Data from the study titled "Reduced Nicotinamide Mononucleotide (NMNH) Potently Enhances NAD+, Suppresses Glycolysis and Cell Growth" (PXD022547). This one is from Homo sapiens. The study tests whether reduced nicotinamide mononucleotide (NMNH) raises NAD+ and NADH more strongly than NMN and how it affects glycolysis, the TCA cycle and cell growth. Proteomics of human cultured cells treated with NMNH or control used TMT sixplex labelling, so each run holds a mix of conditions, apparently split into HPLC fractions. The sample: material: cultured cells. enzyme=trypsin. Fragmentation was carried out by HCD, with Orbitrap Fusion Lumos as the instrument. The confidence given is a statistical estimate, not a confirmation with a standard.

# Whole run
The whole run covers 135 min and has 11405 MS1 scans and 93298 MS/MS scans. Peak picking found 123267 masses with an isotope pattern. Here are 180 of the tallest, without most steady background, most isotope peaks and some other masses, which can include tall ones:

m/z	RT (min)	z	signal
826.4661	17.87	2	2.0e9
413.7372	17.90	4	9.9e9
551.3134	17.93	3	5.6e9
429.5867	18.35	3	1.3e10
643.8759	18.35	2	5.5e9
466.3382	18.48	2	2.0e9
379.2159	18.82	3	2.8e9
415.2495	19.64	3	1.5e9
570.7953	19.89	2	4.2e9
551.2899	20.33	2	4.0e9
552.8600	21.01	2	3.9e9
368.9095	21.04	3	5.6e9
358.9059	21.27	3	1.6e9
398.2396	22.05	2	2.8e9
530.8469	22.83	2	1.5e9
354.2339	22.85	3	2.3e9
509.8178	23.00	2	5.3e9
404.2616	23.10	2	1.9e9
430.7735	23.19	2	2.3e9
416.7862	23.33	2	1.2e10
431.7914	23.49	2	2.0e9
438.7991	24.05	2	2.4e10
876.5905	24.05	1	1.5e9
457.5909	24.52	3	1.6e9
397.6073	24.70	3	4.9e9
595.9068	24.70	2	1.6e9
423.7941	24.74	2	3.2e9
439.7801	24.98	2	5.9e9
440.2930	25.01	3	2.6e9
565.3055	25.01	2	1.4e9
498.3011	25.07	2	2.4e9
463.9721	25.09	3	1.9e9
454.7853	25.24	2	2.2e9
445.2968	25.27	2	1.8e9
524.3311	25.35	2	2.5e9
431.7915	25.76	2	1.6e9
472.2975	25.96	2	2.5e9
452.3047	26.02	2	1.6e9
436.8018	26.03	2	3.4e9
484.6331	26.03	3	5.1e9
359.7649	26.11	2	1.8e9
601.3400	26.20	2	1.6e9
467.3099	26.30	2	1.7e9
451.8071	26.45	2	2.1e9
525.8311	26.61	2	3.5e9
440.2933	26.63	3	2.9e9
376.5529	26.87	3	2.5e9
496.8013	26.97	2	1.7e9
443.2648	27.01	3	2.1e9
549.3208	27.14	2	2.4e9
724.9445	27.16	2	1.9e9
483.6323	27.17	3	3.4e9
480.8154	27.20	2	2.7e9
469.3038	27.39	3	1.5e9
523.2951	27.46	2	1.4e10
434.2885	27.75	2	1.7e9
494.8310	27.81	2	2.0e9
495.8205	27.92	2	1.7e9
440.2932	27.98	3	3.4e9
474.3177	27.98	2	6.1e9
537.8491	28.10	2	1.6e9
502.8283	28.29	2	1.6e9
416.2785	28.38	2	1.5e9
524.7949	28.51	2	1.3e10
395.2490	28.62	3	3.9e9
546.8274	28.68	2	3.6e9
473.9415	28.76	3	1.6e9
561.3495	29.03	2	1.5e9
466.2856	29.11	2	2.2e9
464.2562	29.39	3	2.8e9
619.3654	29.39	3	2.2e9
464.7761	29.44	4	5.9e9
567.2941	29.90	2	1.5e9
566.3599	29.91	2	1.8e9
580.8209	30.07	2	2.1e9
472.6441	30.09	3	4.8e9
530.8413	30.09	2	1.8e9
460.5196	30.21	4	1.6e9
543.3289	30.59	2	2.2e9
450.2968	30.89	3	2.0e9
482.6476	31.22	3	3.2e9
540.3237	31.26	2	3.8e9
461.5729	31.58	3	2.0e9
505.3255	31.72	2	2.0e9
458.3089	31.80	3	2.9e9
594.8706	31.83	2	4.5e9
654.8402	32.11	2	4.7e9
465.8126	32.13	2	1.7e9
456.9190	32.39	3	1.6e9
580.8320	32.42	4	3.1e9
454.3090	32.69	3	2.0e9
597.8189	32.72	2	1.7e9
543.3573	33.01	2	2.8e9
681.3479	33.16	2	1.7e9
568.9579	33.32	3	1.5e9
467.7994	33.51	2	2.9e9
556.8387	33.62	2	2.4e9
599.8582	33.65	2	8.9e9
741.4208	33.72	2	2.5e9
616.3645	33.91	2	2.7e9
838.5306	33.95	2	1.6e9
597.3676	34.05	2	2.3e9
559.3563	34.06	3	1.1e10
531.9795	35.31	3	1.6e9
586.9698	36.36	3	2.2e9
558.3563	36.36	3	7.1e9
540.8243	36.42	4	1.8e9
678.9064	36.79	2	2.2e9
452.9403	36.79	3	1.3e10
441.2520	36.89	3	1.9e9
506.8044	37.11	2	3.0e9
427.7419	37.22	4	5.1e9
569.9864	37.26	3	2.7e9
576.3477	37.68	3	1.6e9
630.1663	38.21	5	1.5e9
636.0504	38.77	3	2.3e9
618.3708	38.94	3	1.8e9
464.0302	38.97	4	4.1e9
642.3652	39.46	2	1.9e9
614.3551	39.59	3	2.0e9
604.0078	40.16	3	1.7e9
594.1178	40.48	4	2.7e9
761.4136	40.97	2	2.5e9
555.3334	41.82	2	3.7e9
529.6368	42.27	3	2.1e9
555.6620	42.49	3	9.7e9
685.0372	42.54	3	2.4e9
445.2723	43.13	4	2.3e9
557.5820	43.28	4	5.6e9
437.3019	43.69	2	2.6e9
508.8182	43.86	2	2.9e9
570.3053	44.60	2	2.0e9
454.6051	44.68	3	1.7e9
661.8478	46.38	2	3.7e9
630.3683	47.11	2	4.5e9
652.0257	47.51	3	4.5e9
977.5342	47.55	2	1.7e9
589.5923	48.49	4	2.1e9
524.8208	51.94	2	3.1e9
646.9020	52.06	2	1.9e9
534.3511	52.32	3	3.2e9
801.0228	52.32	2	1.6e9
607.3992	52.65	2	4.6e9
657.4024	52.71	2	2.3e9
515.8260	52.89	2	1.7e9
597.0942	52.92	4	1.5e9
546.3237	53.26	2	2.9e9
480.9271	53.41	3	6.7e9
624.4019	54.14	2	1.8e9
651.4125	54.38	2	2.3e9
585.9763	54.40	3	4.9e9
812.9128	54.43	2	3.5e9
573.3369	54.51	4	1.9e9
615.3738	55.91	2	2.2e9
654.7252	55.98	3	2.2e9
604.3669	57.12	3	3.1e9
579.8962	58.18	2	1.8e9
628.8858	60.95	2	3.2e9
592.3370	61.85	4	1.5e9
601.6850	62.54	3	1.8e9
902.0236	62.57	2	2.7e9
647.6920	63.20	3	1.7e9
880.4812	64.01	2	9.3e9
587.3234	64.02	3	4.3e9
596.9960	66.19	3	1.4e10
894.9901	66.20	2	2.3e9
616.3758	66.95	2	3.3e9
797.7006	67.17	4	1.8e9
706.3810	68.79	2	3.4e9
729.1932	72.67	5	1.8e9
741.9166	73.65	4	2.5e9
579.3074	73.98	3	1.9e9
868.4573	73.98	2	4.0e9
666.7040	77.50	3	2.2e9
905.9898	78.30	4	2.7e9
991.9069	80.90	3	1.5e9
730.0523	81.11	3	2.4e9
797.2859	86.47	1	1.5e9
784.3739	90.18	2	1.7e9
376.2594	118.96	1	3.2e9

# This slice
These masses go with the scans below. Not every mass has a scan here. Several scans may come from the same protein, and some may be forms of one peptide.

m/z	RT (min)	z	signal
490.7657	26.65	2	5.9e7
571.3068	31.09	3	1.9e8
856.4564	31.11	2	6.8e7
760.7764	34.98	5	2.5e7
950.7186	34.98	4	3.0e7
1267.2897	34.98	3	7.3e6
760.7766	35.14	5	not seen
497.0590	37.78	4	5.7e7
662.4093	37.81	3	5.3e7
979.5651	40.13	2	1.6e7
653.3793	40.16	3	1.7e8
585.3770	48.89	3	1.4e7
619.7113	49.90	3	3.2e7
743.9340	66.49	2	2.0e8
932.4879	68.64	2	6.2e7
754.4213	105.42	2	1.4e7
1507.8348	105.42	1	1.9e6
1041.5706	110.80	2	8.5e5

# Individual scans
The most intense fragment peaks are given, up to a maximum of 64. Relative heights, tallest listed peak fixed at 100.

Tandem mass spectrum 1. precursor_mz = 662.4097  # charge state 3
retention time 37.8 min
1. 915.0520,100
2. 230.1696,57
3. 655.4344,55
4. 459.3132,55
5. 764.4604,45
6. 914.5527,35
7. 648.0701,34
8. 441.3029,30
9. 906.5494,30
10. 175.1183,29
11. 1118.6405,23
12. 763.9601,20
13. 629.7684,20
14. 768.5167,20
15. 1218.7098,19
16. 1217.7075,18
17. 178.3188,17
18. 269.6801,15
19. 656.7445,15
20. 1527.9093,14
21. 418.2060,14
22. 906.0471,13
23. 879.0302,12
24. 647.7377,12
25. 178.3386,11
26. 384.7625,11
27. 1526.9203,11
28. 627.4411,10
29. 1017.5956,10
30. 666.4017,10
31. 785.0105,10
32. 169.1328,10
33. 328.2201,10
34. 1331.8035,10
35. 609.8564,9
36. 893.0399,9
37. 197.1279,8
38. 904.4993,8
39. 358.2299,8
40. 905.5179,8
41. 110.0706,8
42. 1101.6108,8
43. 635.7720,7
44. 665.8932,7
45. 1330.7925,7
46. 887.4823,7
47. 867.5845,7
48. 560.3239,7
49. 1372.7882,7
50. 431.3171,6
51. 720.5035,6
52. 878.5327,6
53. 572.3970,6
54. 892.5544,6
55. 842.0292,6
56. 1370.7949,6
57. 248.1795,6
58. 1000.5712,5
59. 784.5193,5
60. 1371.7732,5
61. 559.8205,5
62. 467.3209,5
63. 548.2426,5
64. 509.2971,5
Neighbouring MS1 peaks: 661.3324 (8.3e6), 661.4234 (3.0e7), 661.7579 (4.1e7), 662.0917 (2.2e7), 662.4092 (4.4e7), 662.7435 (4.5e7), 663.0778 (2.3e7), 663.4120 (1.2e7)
Sequence: K(tmt)TPVIVTLK(tmt)ENER - 90%; alternatively (tmt)-KTPVIVTLK(tmt)ENER - 5%
From: Hypoxia up-regulated protein 1 (HYOU1, Q9Y4L1)
Annotated peaks for the leading candidate: y1 at 175.12; y3 at 418.21; y5 at 904.50; y6 at 1017.60; y6^2 at 509.30; y7 at 1118.64; y7^2 at 559.82; y8 at 1217.71; y9 at 1330.79; y9^2 at 665.89; y11 at 1526.92; y11^2 at 763.96; b2 at 459.31; b4 at 655.43; b4^2 at 328.22; b5 at 768.52; b5^2 at 384.76; b6 at 867.58; b10^2 at 784.52; b12^2 at 906.05; y5-NH3 at 887.48; y6-NH3 at 1000.57; y7-NH3 at 1101.61; b2-H2O at 441.30; b3-H2O^2 at 269.68; a2 at 431.32; a4 at 627.44; precursor-NH3^3 at 656.74; int(PV-CO) at 169.13; int(PV) at 197.13; int(TLK(tmt)) at 572.40; whole tag at 230.17; y7^2 M+1 at 560.32; y8 M+1 at 1218.71; y9 M+1 at 1331.80

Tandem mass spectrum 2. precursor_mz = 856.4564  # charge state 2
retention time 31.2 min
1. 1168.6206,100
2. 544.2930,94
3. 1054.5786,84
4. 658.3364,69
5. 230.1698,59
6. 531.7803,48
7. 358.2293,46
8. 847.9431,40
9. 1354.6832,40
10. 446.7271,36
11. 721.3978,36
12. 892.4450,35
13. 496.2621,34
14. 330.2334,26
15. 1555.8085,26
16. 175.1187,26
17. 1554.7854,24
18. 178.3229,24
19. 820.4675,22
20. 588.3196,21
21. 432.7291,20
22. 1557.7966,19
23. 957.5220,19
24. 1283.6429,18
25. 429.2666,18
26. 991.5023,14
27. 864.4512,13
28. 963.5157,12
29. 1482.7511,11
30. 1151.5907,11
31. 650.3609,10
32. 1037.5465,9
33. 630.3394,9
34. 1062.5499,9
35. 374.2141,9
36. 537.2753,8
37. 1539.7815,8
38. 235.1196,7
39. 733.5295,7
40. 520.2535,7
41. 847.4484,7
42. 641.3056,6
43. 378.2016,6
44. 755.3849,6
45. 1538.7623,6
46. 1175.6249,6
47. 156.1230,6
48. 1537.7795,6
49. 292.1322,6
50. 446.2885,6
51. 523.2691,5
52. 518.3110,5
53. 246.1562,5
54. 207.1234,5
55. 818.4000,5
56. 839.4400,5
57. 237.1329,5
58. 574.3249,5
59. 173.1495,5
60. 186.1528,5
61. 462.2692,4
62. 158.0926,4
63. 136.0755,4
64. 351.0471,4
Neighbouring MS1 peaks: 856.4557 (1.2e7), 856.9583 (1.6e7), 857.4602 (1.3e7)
Sequence: (tmt)-QADNPHVALYQAR - 99%
From: Hypoxia up-regulated protein 1 (HYOU1, Q9Y4L1)
Annotated peaks: y1 at 175.12; y2 at 246.16; y3 at 374.21; y4 at 537.28; y5 at 650.36; y6 at 721.40; y7 at 820.47; y8 at 957.52; y9 at 1054.58; y10 at 1168.62; y11 at 1283.64; y12 at 1354.68; b1 at 358.23; b2 at 429.27; b3 at 544.29; b4 at 658.34; b5 at 755.38; b6 at 892.45; b6^2 at 446.73; b7 at 991.50; b7^2 at 496.26; b8 at 1062.55; b8^2 at 531.78; b9 at 1175.62; b9^2 at 588.32; b12 at 1537.78; y1-NH3 at 158.09; y4-NH3 at 520.25; y9-NH3 at 1037.55; y10-NH3 at 1151.59; b4-NH3 at 641.31; b8-NH3^2 at 523.27; a1 at 330.23; a4 at 630.34; a6 at 864.45; a7 at 963.52; precursor-H2O^2 at 847.45; precursor-NH3^2 at 847.94; int(PH-CO) at 207.12; int(PH) at 235.12; int(HV) at 237.13; int(PHVAL) at 518.31; immonium Y at 136.08; whole tag at 230.17

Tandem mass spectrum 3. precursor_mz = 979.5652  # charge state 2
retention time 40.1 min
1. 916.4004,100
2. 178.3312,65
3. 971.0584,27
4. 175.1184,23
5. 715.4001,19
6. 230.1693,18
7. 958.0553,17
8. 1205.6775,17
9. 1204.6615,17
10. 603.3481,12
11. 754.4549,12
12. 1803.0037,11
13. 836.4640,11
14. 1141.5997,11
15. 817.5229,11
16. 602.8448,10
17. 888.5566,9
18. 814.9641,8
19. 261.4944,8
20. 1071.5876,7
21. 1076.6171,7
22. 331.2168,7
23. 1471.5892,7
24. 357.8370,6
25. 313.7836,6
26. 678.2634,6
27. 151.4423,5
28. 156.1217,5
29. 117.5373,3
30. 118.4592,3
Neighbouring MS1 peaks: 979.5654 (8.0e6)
Sequence: (tmt)-TK(tmt)EAGMQPQLQIR - 99%
From: Hypoxia up-regulated protein 1 (HYOU1, Q9Y4L1)
Annotated peaks: y1 at 175.12; y6 at 754.45; y10 at 1141.60; b1 at 331.22; b3 at 817.52; b4 at 888.56; b6 at 1076.62; b7 at 1204.66; b7^2 at 602.84; b9^2 at 715.40; precursor-NH3^2 at 971.06; whole tag at 230.17; b7^2 M+1 at 603.35

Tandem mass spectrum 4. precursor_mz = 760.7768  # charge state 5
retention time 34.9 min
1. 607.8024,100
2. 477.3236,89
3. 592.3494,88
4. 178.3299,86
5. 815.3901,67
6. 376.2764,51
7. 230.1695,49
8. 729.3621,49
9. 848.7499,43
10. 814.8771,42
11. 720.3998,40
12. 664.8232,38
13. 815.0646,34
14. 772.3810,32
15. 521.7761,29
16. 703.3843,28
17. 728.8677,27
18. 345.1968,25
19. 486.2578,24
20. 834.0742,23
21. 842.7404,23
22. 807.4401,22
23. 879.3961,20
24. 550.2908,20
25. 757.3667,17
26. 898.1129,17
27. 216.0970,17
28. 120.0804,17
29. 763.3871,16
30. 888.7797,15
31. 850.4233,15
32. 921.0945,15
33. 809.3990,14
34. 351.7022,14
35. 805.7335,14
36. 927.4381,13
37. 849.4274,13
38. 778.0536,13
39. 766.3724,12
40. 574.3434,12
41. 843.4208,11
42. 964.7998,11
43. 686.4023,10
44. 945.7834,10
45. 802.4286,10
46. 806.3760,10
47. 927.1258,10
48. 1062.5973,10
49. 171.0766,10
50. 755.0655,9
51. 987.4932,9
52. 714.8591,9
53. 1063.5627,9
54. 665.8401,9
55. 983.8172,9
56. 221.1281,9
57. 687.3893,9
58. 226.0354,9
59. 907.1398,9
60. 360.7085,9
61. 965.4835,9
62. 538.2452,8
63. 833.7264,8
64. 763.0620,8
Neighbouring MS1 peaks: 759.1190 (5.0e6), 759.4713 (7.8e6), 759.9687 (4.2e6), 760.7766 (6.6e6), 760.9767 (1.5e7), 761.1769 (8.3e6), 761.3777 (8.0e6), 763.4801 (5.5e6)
Sequence: (tmt)-DSRPSQAAGDNQGDEAK(tmt)EQTFSGGTSQDTK(tmt) - 99%
From: Thyroid hormone receptor-associated protein 3 (THRAP3, Q9Y2W1)
Annotated peaks: y1 at 376.28; y2 at 477.32; y3 at 592.35; y4 at 720.40; y4^2 at 360.71; y5 at 807.44; y17^3 at 763.06; b1 at 345.20; b7^2 at 486.26; b8^2 at 521.78; b9^2 at 550.29; b10^2 at 607.80; b11^2 at 664.82; b13^2 at 757.37; b14^2 at 814.88; b15^2 at 879.40; b17^3 at 729.36; b18^3 at 772.38; b19^3 at 815.06; b20^3 at 848.75; b23^3 at 945.78; b24^3 at 964.80; y3-H2O at 574.34; y4-NH3 at 703.38; y4-H2O^2 at 351.70; int(SQ) at 216.10; int(AK(tmt)EQ) at 686.40; int(EAK(tmt)E) at 687.39; immonium F at 120.08; whole tag at 230.17

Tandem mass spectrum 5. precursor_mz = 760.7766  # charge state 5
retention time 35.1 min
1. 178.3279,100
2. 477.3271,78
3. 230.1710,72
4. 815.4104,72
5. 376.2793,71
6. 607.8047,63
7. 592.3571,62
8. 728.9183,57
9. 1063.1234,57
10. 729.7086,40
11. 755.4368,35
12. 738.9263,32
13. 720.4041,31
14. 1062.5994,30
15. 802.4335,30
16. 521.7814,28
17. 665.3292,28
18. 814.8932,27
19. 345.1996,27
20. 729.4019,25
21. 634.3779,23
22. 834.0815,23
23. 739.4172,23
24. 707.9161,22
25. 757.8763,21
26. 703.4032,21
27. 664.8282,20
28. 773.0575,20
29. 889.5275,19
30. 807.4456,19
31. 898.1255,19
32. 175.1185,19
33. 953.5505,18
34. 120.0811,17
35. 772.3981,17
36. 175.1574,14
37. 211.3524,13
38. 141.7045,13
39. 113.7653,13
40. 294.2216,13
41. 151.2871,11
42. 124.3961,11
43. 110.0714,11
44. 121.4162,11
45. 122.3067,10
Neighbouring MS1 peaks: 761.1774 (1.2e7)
Same precursor as scan 4 and at about the same time. The peaks in common include scan 4's b1, b8^2, b10^2, b11^2, y1, y2, y3 and y5.
Sequence: (tmt)-DSRPSQAAGDNQGDEAK(tmt)EQTFSGGTSQDTK(tmt) - 90%
From: Thyroid hormone receptor-associated protein 3 (THRAP3, Q9Y2W1)
Annotated peaks: y1 at 376.28; y2 at 477.33; y3 at 592.36; y5 at 807.45; b1 at 345.20; b8^2 at 521.78; b10^2 at 607.80; b11^2 at 664.83; immonium F at 120.08; whole tag at 230.17; b11^2 M+1 at 665.33

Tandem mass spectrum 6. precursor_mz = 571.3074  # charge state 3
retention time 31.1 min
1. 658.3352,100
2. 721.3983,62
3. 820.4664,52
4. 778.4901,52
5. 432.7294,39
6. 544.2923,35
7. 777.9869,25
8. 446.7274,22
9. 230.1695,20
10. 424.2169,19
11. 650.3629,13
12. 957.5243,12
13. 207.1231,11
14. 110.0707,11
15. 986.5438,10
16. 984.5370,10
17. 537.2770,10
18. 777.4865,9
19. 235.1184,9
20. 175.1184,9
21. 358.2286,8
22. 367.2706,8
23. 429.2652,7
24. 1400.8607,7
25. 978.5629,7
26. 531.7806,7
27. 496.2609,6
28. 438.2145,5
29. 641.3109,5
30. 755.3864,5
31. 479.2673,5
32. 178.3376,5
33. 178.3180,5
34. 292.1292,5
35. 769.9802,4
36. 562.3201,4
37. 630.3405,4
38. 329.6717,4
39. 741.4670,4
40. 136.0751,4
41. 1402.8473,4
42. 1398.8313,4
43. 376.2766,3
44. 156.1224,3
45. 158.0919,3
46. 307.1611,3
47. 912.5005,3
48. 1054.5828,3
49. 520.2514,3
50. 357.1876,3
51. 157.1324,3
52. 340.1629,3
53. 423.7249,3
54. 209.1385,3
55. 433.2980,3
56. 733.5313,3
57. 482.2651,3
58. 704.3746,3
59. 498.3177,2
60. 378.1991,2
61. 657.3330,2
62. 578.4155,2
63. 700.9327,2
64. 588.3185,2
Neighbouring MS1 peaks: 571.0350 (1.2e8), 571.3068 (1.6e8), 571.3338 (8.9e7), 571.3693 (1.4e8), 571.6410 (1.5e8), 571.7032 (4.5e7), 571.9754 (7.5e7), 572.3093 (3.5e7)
The same neutral mass as scan 2, in a different charge state and at about the same time. The peaks in common include scan 2's b9^2, y1, y4, y5, y6, y7, y8 and y9.
Sequence: (tmt)-QADNPHVALYQAR - 99%
From: Hypoxia up-regulated protein 1 (HYOU1, Q9Y4L1)
Annotated peaks: y1 at 175.12; y4 at 537.28; y5 at 650.36; y6 at 721.40; y7 at 820.47; y8 at 957.52; y8^2 at 479.27; y9 at 1054.58; b1 at 358.23; b2 at 429.27; b3 at 544.29; b4 at 658.34; b5 at 755.39; b6^2 at 446.73; b7^2 at 496.26; b8^2 at 531.78; b9^2 at 588.32; y1-NH3 at 158.09; y3-NH3 at 357.19; y4-NH3 at 520.25; y6-NH3 at 704.37; b4-NH3 at 641.31; b6-NH3^2 at 438.21; a4 at 630.34; int(PH-CO) at 207.12; int(PH) at 235.12; int(YQ) at 292.13; immonium H at 110.07; immonium Y at 136.08; whole tag at 230.17

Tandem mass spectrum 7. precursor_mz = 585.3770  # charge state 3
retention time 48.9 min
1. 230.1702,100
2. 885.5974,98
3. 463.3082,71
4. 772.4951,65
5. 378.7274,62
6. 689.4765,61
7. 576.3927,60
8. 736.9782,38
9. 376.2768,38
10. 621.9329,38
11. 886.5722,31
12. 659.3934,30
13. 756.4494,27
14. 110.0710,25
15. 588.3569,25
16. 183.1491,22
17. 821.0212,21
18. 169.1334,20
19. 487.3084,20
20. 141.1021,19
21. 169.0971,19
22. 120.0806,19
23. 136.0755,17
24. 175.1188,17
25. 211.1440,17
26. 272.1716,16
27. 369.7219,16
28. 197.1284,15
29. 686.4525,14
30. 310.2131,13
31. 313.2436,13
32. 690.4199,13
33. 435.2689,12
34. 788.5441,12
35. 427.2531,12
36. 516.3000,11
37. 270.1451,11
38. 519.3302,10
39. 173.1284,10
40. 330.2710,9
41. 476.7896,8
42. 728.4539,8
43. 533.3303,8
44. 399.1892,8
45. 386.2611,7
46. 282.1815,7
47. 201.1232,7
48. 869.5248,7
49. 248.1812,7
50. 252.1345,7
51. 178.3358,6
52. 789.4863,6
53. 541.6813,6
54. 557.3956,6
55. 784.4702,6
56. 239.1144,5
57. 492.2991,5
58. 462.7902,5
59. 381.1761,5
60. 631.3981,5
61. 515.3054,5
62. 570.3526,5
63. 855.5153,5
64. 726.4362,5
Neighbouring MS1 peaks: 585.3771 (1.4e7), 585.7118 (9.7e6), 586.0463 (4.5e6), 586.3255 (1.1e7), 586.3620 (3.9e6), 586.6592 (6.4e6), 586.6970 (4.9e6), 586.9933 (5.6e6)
Sequence: LPATEK(tmt)PVLLSK(tmt) - 99%
From: Hypoxia up-regulated protein 1 (HYOU1, Q9Y4L1)
Annotated peaks: y1 at 376.28; y2 at 463.31; y3 at 576.39; y4 at 689.48; y5 at 788.54; y6 at 885.60; y7^2 at 621.93; y8^2 at 686.45; y9^2 at 736.98; y10^2 at 772.50; y11^2 at 821.02; b2 at 211.14; b3 at 282.18; b6 at 869.52; b6^2 at 435.27; b8^2 at 533.33; y5-NH3^2 at 386.26; a2 at 183.15; int(PA-CO) at 141.10; int(PA) at 169.10; int(PV-CO) at 169.13; int(LS-CO) at 173.13; int(PV) at 197.13; int(LS) at 201.12; int(PAT-H2O) at 252.13; int(PAT) at 270.15; int(PVL) at 310.21; int(PATE) at 399.19; int(EK(tmt)) at 487.31; int(TEK(tmt)) at 588.36; int(ATEK(tmt)) at 659.39; int(PATEK(tmt)) at 756.45; whole tag at 230.17

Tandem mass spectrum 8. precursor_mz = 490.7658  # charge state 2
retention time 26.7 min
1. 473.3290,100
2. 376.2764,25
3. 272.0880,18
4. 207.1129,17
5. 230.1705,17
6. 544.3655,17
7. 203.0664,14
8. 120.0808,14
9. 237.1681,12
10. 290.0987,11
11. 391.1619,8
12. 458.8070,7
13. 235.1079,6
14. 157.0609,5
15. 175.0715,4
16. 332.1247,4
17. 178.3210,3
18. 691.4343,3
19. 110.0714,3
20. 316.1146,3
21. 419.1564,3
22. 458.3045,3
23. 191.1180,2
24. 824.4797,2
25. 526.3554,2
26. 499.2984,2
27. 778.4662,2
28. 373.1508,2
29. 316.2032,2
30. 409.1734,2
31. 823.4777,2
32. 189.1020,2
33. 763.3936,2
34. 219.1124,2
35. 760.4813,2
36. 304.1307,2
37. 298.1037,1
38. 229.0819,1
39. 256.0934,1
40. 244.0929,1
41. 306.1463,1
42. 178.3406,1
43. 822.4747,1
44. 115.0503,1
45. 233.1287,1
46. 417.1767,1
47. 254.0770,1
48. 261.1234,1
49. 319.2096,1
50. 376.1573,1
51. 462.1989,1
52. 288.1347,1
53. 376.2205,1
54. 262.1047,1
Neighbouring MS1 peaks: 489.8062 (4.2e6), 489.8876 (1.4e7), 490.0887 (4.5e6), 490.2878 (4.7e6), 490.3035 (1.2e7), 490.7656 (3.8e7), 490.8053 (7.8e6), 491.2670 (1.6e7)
Sequence: SDSFAPK(tmt) - 98%
From: Thyroid hormone receptor-associated protein 3 (THRAP3, Q9Y2W1)
Annotated peaks: y1 at 376.28; y2 at 473.33; y3 at 544.37; y4 at 691.43; y5 at 778.47; b2 at 203.07; b3 at 290.10; y3-H2O at 526.36; b3-H2O at 272.09; b4-H2O at 419.16; a2 at 175.07; a3 at 262.10; int(FA-CO) at 191.12; int(SF-CO) at 207.11; int(FA) at 219.11; int(SF) at 235.11; int(SFA-H2O) at 288.13; int(SFA) at 306.15; immonium F at 120.08; whole tag at 230.17

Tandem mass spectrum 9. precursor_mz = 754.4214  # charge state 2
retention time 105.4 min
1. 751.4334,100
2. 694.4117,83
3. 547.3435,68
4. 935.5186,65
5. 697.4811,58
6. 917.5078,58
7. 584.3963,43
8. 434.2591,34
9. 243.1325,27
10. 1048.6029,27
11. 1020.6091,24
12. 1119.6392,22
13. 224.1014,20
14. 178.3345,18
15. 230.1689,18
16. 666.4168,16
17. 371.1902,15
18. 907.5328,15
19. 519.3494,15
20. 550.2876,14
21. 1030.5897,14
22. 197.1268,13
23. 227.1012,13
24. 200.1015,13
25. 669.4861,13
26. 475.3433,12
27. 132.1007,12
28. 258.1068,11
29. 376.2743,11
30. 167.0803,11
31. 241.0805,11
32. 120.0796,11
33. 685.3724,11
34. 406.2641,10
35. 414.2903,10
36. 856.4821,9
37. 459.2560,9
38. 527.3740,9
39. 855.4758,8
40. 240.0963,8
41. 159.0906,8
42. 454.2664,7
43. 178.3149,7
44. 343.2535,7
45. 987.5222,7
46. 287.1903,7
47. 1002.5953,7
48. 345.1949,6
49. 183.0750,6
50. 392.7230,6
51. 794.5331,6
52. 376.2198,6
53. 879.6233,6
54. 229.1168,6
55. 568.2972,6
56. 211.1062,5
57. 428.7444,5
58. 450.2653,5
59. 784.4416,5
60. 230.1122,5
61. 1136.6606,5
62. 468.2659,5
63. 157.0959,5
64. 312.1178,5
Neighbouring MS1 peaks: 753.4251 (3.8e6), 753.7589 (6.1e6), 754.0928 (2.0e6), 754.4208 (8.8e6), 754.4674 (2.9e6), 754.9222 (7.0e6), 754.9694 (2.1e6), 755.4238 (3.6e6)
Sequence: (tmt)-GFLFGPSLAQEL - 99%
From: Adenine phosphoribosyltransferase (APRT, P07741)
Annotated peaks: y1 at 132.10; b1 at 287.19; b2 at 434.26; b3 at 547.34; b4 at 694.41; b5 at 751.43; b7 at 935.52; b8 at 1048.60; b9 at 1119.64; y2-H2O at 243.13; y3-H2O at 371.19; b7-H2O at 917.51; b8-H2O at 1030.59; a2 at 406.26; a3 at 519.35; a4 at 666.42; a8 at 1020.61; int(AQ) at 200.10; int(QE-CO) at 230.11; int(QE-H2O) at 240.10; int(QE) at 258.11; immonium F at 120.08; whole tag at 230.17

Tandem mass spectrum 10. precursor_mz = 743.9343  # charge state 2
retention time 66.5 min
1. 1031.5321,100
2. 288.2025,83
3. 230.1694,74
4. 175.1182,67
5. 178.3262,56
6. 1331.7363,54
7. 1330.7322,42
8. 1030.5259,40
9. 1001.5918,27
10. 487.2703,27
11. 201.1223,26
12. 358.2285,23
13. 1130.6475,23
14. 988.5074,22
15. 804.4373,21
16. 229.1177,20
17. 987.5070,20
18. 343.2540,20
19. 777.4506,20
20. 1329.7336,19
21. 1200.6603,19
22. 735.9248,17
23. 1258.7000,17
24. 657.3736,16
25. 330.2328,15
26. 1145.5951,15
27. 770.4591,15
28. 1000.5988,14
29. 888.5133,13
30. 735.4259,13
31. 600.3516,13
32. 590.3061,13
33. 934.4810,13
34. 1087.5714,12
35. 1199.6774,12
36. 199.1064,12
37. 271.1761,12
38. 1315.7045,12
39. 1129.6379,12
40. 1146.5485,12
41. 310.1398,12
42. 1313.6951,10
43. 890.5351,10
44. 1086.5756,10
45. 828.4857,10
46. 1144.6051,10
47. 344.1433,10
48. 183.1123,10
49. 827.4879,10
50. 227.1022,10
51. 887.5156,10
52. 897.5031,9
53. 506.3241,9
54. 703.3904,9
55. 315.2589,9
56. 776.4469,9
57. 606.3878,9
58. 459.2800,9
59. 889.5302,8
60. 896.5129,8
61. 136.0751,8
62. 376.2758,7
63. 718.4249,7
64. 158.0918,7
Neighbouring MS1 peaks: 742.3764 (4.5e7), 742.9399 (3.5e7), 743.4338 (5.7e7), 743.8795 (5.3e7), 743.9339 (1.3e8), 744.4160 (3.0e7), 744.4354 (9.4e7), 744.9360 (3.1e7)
Sequence: (tmt)-QELGLGC(cam)VLIR - 99%
From: Adenine phosphoribosyltransferase (APRT, P07741)
Annotated peaks: y1 at 175.12; y2 at 288.20; y8 at 887.52; y9 at 1000.60; y10 at 1129.64; b1 at 358.23; b2 at 487.27; b3 at 600.35; b4 at 657.37; b5 at 770.46; b6 at 827.49; b7 at 987.51; b8 at 1086.58; b9 at 1199.68; y1-NH3 at 158.09; y2-NH3 at 271.18; a1 at 330.23; a2 at 459.28; precursor-NH3^2 at 735.43; whole tag at 230.17; precursor-NH3^2 M+1 at 735.92; b6 M+1 at 828.49; b7 M+1 at 988.51; b8 M+1 at 1087.57

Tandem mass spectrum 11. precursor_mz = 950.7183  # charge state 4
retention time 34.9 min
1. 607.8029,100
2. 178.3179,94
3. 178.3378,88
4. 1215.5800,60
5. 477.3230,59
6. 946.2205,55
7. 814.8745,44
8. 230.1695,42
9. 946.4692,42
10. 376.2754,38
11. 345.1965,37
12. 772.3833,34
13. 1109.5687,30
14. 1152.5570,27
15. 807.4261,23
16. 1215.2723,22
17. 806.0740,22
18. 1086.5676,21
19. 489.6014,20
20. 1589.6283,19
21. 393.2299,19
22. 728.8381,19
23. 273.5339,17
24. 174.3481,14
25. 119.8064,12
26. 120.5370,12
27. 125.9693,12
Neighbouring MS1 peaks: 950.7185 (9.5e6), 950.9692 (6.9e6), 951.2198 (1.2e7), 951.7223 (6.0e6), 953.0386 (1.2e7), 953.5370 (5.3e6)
The same neutral mass as scan 5, at another charge and at about the same time. Recurring here: scan 5's b1, b10^2, y1 and y2.
Sequence: (tmt)-DSRPSQAAGDNQGDEAK(tmt)EQTFSGGTSQDTK(tmt) - 90%
From: Thyroid hormone receptor-associated protein 3 (THRAP3, Q9Y2W1)
Annotated peaks: y1 at 376.28; y2 at 477.32; y5 at 807.43; y9 at 1109.57; y16^2 at 1086.57; y29^3 at 1152.56; b1 at 345.20; b10^2 at 607.80; b12^2 at 728.84; b14^2 at 814.87; b18^3 at 772.38; precursor-H2O^4 at 946.22; precursor-NH3^4 at 946.47; whole tag at 230.17

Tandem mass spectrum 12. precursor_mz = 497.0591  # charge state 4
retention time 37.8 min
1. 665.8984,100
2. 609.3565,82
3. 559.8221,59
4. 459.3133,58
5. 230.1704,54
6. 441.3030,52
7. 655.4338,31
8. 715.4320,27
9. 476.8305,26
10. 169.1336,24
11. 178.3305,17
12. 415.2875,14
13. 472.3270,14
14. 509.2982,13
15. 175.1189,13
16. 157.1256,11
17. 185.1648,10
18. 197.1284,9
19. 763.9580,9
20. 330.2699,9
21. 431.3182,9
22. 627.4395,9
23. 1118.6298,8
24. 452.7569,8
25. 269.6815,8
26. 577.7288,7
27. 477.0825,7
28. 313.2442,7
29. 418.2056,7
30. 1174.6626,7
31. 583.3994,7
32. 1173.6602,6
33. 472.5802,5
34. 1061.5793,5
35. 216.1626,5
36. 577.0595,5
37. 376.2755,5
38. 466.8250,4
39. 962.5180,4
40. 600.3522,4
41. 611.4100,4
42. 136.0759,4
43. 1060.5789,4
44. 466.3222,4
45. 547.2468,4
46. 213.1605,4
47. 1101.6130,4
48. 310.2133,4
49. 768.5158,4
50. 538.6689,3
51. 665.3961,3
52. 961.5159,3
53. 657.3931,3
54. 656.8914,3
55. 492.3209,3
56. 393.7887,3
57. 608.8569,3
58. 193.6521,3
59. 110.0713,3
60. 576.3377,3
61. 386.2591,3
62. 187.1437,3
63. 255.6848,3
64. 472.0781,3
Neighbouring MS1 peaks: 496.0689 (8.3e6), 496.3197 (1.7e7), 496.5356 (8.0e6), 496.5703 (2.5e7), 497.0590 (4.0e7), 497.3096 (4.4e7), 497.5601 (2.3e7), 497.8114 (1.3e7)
The same neutral mass as scan 1, at another charge and at about the same time. Recurring here: that scan's b5, y1, y3, y6^2, y7, y7^2, y9^2 and y11^2.
Sequence: K(tmt)TPVIVTLK(tmt)ENER - 99%
From: Hypoxia up-regulated protein 1 (HYOU1, Q9Y4L1)
Annotated peaks: y1 at 175.12; y3 at 418.21; y4 at 547.25; y5^2 at 452.76; y6^2 at 509.30; y7 at 1118.63; y7^2 at 559.82; y8^2 at 609.36; y9^2 at 665.90; y10^2 at 715.43; y11^2 at 763.96; b2 at 459.31; b4 at 655.43; b5 at 768.52; y7-NH3 at 1101.61; y8-H2O^2 at 600.35; y9-H2O^2 at 656.89; b2-H2O at 441.30; b3-H2O^2 at 269.68; a1 at 330.27; a2 at 431.32; a4 at 627.44; int(PV-CO) at 169.13; int(VI-CO) at 185.16; int(PV) at 197.13; int(VI) at 213.16; int(PVI) at 310.21; whole tag at 230.17; y9-H2O^2 M+1 at 657.39

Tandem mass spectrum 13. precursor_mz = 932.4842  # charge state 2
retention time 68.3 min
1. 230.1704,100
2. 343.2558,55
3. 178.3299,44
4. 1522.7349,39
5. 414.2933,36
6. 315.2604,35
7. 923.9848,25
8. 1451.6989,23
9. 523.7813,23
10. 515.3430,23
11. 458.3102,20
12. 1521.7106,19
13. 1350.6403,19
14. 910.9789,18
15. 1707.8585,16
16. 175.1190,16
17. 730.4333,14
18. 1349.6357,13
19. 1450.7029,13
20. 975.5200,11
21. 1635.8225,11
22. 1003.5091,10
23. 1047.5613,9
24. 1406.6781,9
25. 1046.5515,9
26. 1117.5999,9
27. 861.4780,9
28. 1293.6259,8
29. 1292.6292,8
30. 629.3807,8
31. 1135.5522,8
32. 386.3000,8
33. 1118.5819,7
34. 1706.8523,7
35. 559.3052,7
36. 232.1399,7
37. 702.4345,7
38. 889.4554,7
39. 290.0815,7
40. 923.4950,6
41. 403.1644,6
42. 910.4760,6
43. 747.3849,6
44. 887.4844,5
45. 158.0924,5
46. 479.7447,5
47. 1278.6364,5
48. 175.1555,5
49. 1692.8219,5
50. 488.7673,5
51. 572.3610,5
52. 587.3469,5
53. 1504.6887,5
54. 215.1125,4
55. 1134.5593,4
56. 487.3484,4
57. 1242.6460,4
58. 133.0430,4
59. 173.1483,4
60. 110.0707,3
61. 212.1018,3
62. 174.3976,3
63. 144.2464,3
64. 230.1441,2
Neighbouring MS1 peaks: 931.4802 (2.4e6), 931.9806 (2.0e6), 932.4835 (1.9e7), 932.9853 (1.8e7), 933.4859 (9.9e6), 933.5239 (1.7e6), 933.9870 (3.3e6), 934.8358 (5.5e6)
Sequence: (tmt)-LATGGTMNAAC(cam)ELLGR - 99%
From: Adenine phosphoribosyltransferase (APRT, P07741)
Annotated peaks: y1 at 175.12; y2 at 232.14; y4 at 458.31; y5 at 587.35; y6 at 747.38; y8 at 889.46; y9 at 1003.51; y10 at 1134.56; y12 at 1292.63; y13 at 1349.64; y14 at 1450.70; y15 at 1521.71; b1 at 343.26; b2 at 414.29; b3 at 515.34; b4 at 572.36; b5 at 629.38; b6 at 730.43; b7 at 861.48; b8 at 975.52; b9 at 1046.55; b10 at 1117.60; b12 at 1406.68; y1-NH3 at 158.09; y2-NH3 at 215.11; y15-NH3 at 1504.69; a1 at 315.26; a2 at 386.30; a3 at 487.35; a6 at 702.43; precursor-H2O^2 at 923.50; precursor-NH3^2 at 923.98; int(C(cam)E) at 290.08; int(C(cam)EL) at 403.16; immonium C(cam) at 133.04; whole tag at 230.17; b9 M+1 at 1047.56; y12 M+1 at 1293.63; y13 M+1 at 1350.64

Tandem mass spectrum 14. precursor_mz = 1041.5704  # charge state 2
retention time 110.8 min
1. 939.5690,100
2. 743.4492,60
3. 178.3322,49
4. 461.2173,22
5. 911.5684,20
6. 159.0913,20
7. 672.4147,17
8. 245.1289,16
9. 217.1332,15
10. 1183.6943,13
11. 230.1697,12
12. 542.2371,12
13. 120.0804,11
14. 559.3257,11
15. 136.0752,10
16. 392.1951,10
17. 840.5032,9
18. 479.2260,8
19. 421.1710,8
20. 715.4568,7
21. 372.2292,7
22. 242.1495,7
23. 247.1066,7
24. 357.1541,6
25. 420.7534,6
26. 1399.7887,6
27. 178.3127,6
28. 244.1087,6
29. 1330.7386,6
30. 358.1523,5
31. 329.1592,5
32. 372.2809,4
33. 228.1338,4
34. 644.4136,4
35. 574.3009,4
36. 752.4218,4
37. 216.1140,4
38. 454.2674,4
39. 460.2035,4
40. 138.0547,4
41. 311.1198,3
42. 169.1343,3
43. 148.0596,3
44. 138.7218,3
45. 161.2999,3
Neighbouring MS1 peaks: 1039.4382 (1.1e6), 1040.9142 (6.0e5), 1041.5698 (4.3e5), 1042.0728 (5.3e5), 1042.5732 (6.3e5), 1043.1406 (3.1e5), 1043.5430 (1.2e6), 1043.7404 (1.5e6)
Sequence: (tmt)-EK(lac)LAPVPFFSLLQYE - 75%
From: Adenine phosphoribosyltransferase (APRT, P07741), if the peptide is right
Annotated peaks: y1 at 148.06; y2 at 311.12; b2 at 559.33; b3 at 672.41; b4 at 743.45; b5 at 840.50; b6 at 939.57; b8 at 1183.69; b9 at 1330.74; y3-H2O at 421.17; b10-H2O at 1399.79; a3 at 644.41; a4 at 715.46; a6 at 911.57; int(PF-CO) at 217.13; int(LQ) at 242.15; int(PF) at 245.13; int(PFF) at 392.20; int(PFFS) at 479.23; immonium F at 120.08; immonium Y at 136.08; whole tag at 230.17

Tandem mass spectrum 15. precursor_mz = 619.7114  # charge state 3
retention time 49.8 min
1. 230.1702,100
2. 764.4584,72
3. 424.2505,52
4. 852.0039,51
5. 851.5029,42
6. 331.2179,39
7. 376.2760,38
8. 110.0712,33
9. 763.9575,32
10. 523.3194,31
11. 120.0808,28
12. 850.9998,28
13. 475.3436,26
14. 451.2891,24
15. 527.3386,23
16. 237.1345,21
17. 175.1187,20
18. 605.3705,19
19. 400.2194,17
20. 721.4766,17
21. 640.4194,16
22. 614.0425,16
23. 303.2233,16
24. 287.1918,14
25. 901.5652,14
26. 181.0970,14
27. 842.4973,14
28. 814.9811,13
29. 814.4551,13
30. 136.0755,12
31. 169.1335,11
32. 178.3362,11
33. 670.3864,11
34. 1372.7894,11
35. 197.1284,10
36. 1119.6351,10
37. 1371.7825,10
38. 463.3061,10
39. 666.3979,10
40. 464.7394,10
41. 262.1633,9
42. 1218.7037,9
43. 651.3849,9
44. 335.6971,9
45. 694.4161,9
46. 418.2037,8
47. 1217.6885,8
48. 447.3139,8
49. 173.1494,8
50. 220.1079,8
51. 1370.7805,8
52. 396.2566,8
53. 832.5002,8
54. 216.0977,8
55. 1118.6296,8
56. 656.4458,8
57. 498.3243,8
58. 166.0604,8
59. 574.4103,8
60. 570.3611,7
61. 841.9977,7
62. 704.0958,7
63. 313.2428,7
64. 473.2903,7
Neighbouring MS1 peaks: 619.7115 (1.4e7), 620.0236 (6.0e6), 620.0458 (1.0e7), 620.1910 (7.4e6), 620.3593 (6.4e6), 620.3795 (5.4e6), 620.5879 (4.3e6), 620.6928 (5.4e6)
Against scan 1, the neutral mass is about 128.09 Da lighter. Shared peaks include scan 1's y1, y3, y7, y8 and y11^2. Shifted by that mass, divided by the ion's charge: that scan's b2 to 331.22 (b1 here), b4 to 527.34 (b3 here), b5 to 640.42 (b4 here), b12^2 to 842.00 (b11^2 here).
Sequence: (tmt)-TPVIVTLK(tmt)ENER - 99%
From: Hypoxia up-regulated protein 1 (HYOU1, Q9Y4L1)
Annotated peaks: y1 at 175.12; y3 at 418.20; y7 at 1118.63; y8 at 1217.69; y11^2 at 763.96; b1 at 331.22; b3 at 527.34; b4 at 640.42; b11^2 at 842.00; b5-H2O at 721.48; a1 at 303.22; precursor-NH3^3 at 614.04; whole tag at 230.17; b11^2 M+1 at 842.50; y7 M+1 at 1119.64

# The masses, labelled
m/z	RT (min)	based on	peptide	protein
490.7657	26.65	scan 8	SDSFAPK(tmt)	THRAP3
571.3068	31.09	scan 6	(tmt)-QADNPHVALYQAR	HYOU1
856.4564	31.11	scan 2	(tmt)-QADNPHVALYQAR	HYOU1
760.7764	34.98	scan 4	(tmt)-DSRPSQAAGDNQGDEAK(tmt)EQTFSGGTSQDTK(tmt)	THRAP3
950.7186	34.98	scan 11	(tmt)-DSRPSQAAGDNQGDEAK(tmt)EQTFSGGTSQDTK(tmt)	THRAP3
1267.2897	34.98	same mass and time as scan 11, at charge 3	(tmt)-DSRPSQAAGDNQGDEAK(tmt)EQTFSGGTSQDTK(tmt)	THRAP3
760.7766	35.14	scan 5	(tmt)-DSRPSQAAGDNQGDEAK(tmt)EQTFSGGTSQDTK(tmt)	THRAP3
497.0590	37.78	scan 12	K(tmt)TPVIVTLK(tmt)ENER	HYOU1
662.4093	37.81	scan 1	K(tmt)TPVIVTLK(tmt)ENER (site uncertain)	HYOU1
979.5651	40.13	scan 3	(tmt)-TK(tmt)EAGMQPQLQIR	HYOU1
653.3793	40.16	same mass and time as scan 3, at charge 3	(tmt)-TK(tmt)EAGMQPQLQIR	HYOU1
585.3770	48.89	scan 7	LPATEK(tmt)PVLLSK(tmt)	HYOU1
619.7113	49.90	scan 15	(tmt)-TPVIVTLK(tmt)ENER	HYOU1
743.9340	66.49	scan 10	(tmt)-QELGLGC(cam)VLIR	APRT
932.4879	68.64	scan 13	(tmt)-LATGGTMNAAC(cam)ELLGR	APRT
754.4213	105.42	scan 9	(tmt)-GFLFGPSLAQEL	APRT
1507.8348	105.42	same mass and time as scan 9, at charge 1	(tmt)-GFLFGPSLAQEL	APRT
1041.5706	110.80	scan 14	(tmt)-EK(lac)LAPVPFFSLLQYE (uncertain)	APRT, if the peptide is right

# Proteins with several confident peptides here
- Scans 1, 2, 3, 6, 7, 12 and 15: 5 peptides of Hypoxia up-regulated protein 1 (HYOU1, Q9Y4L1). These scans cover residues 67-79, 107-119, 250-262 and 878-889 of its 999 residues.
- Scans 4, 5, 8 and 11: 2 peptides of Thyroid hormone receptor-associated protein 3 (THRAP3, Q9Y2W1). These scans cover residues 186-215 and 390-396 of its 955 residues.
- Scans 9, 10 and 13: 3 peptides of Adenine phosphoribosyltransferase (APRT, P07741). These scans cover residues 68-87 and 130-145 of its 180 residues. Scan 14 may belong here too.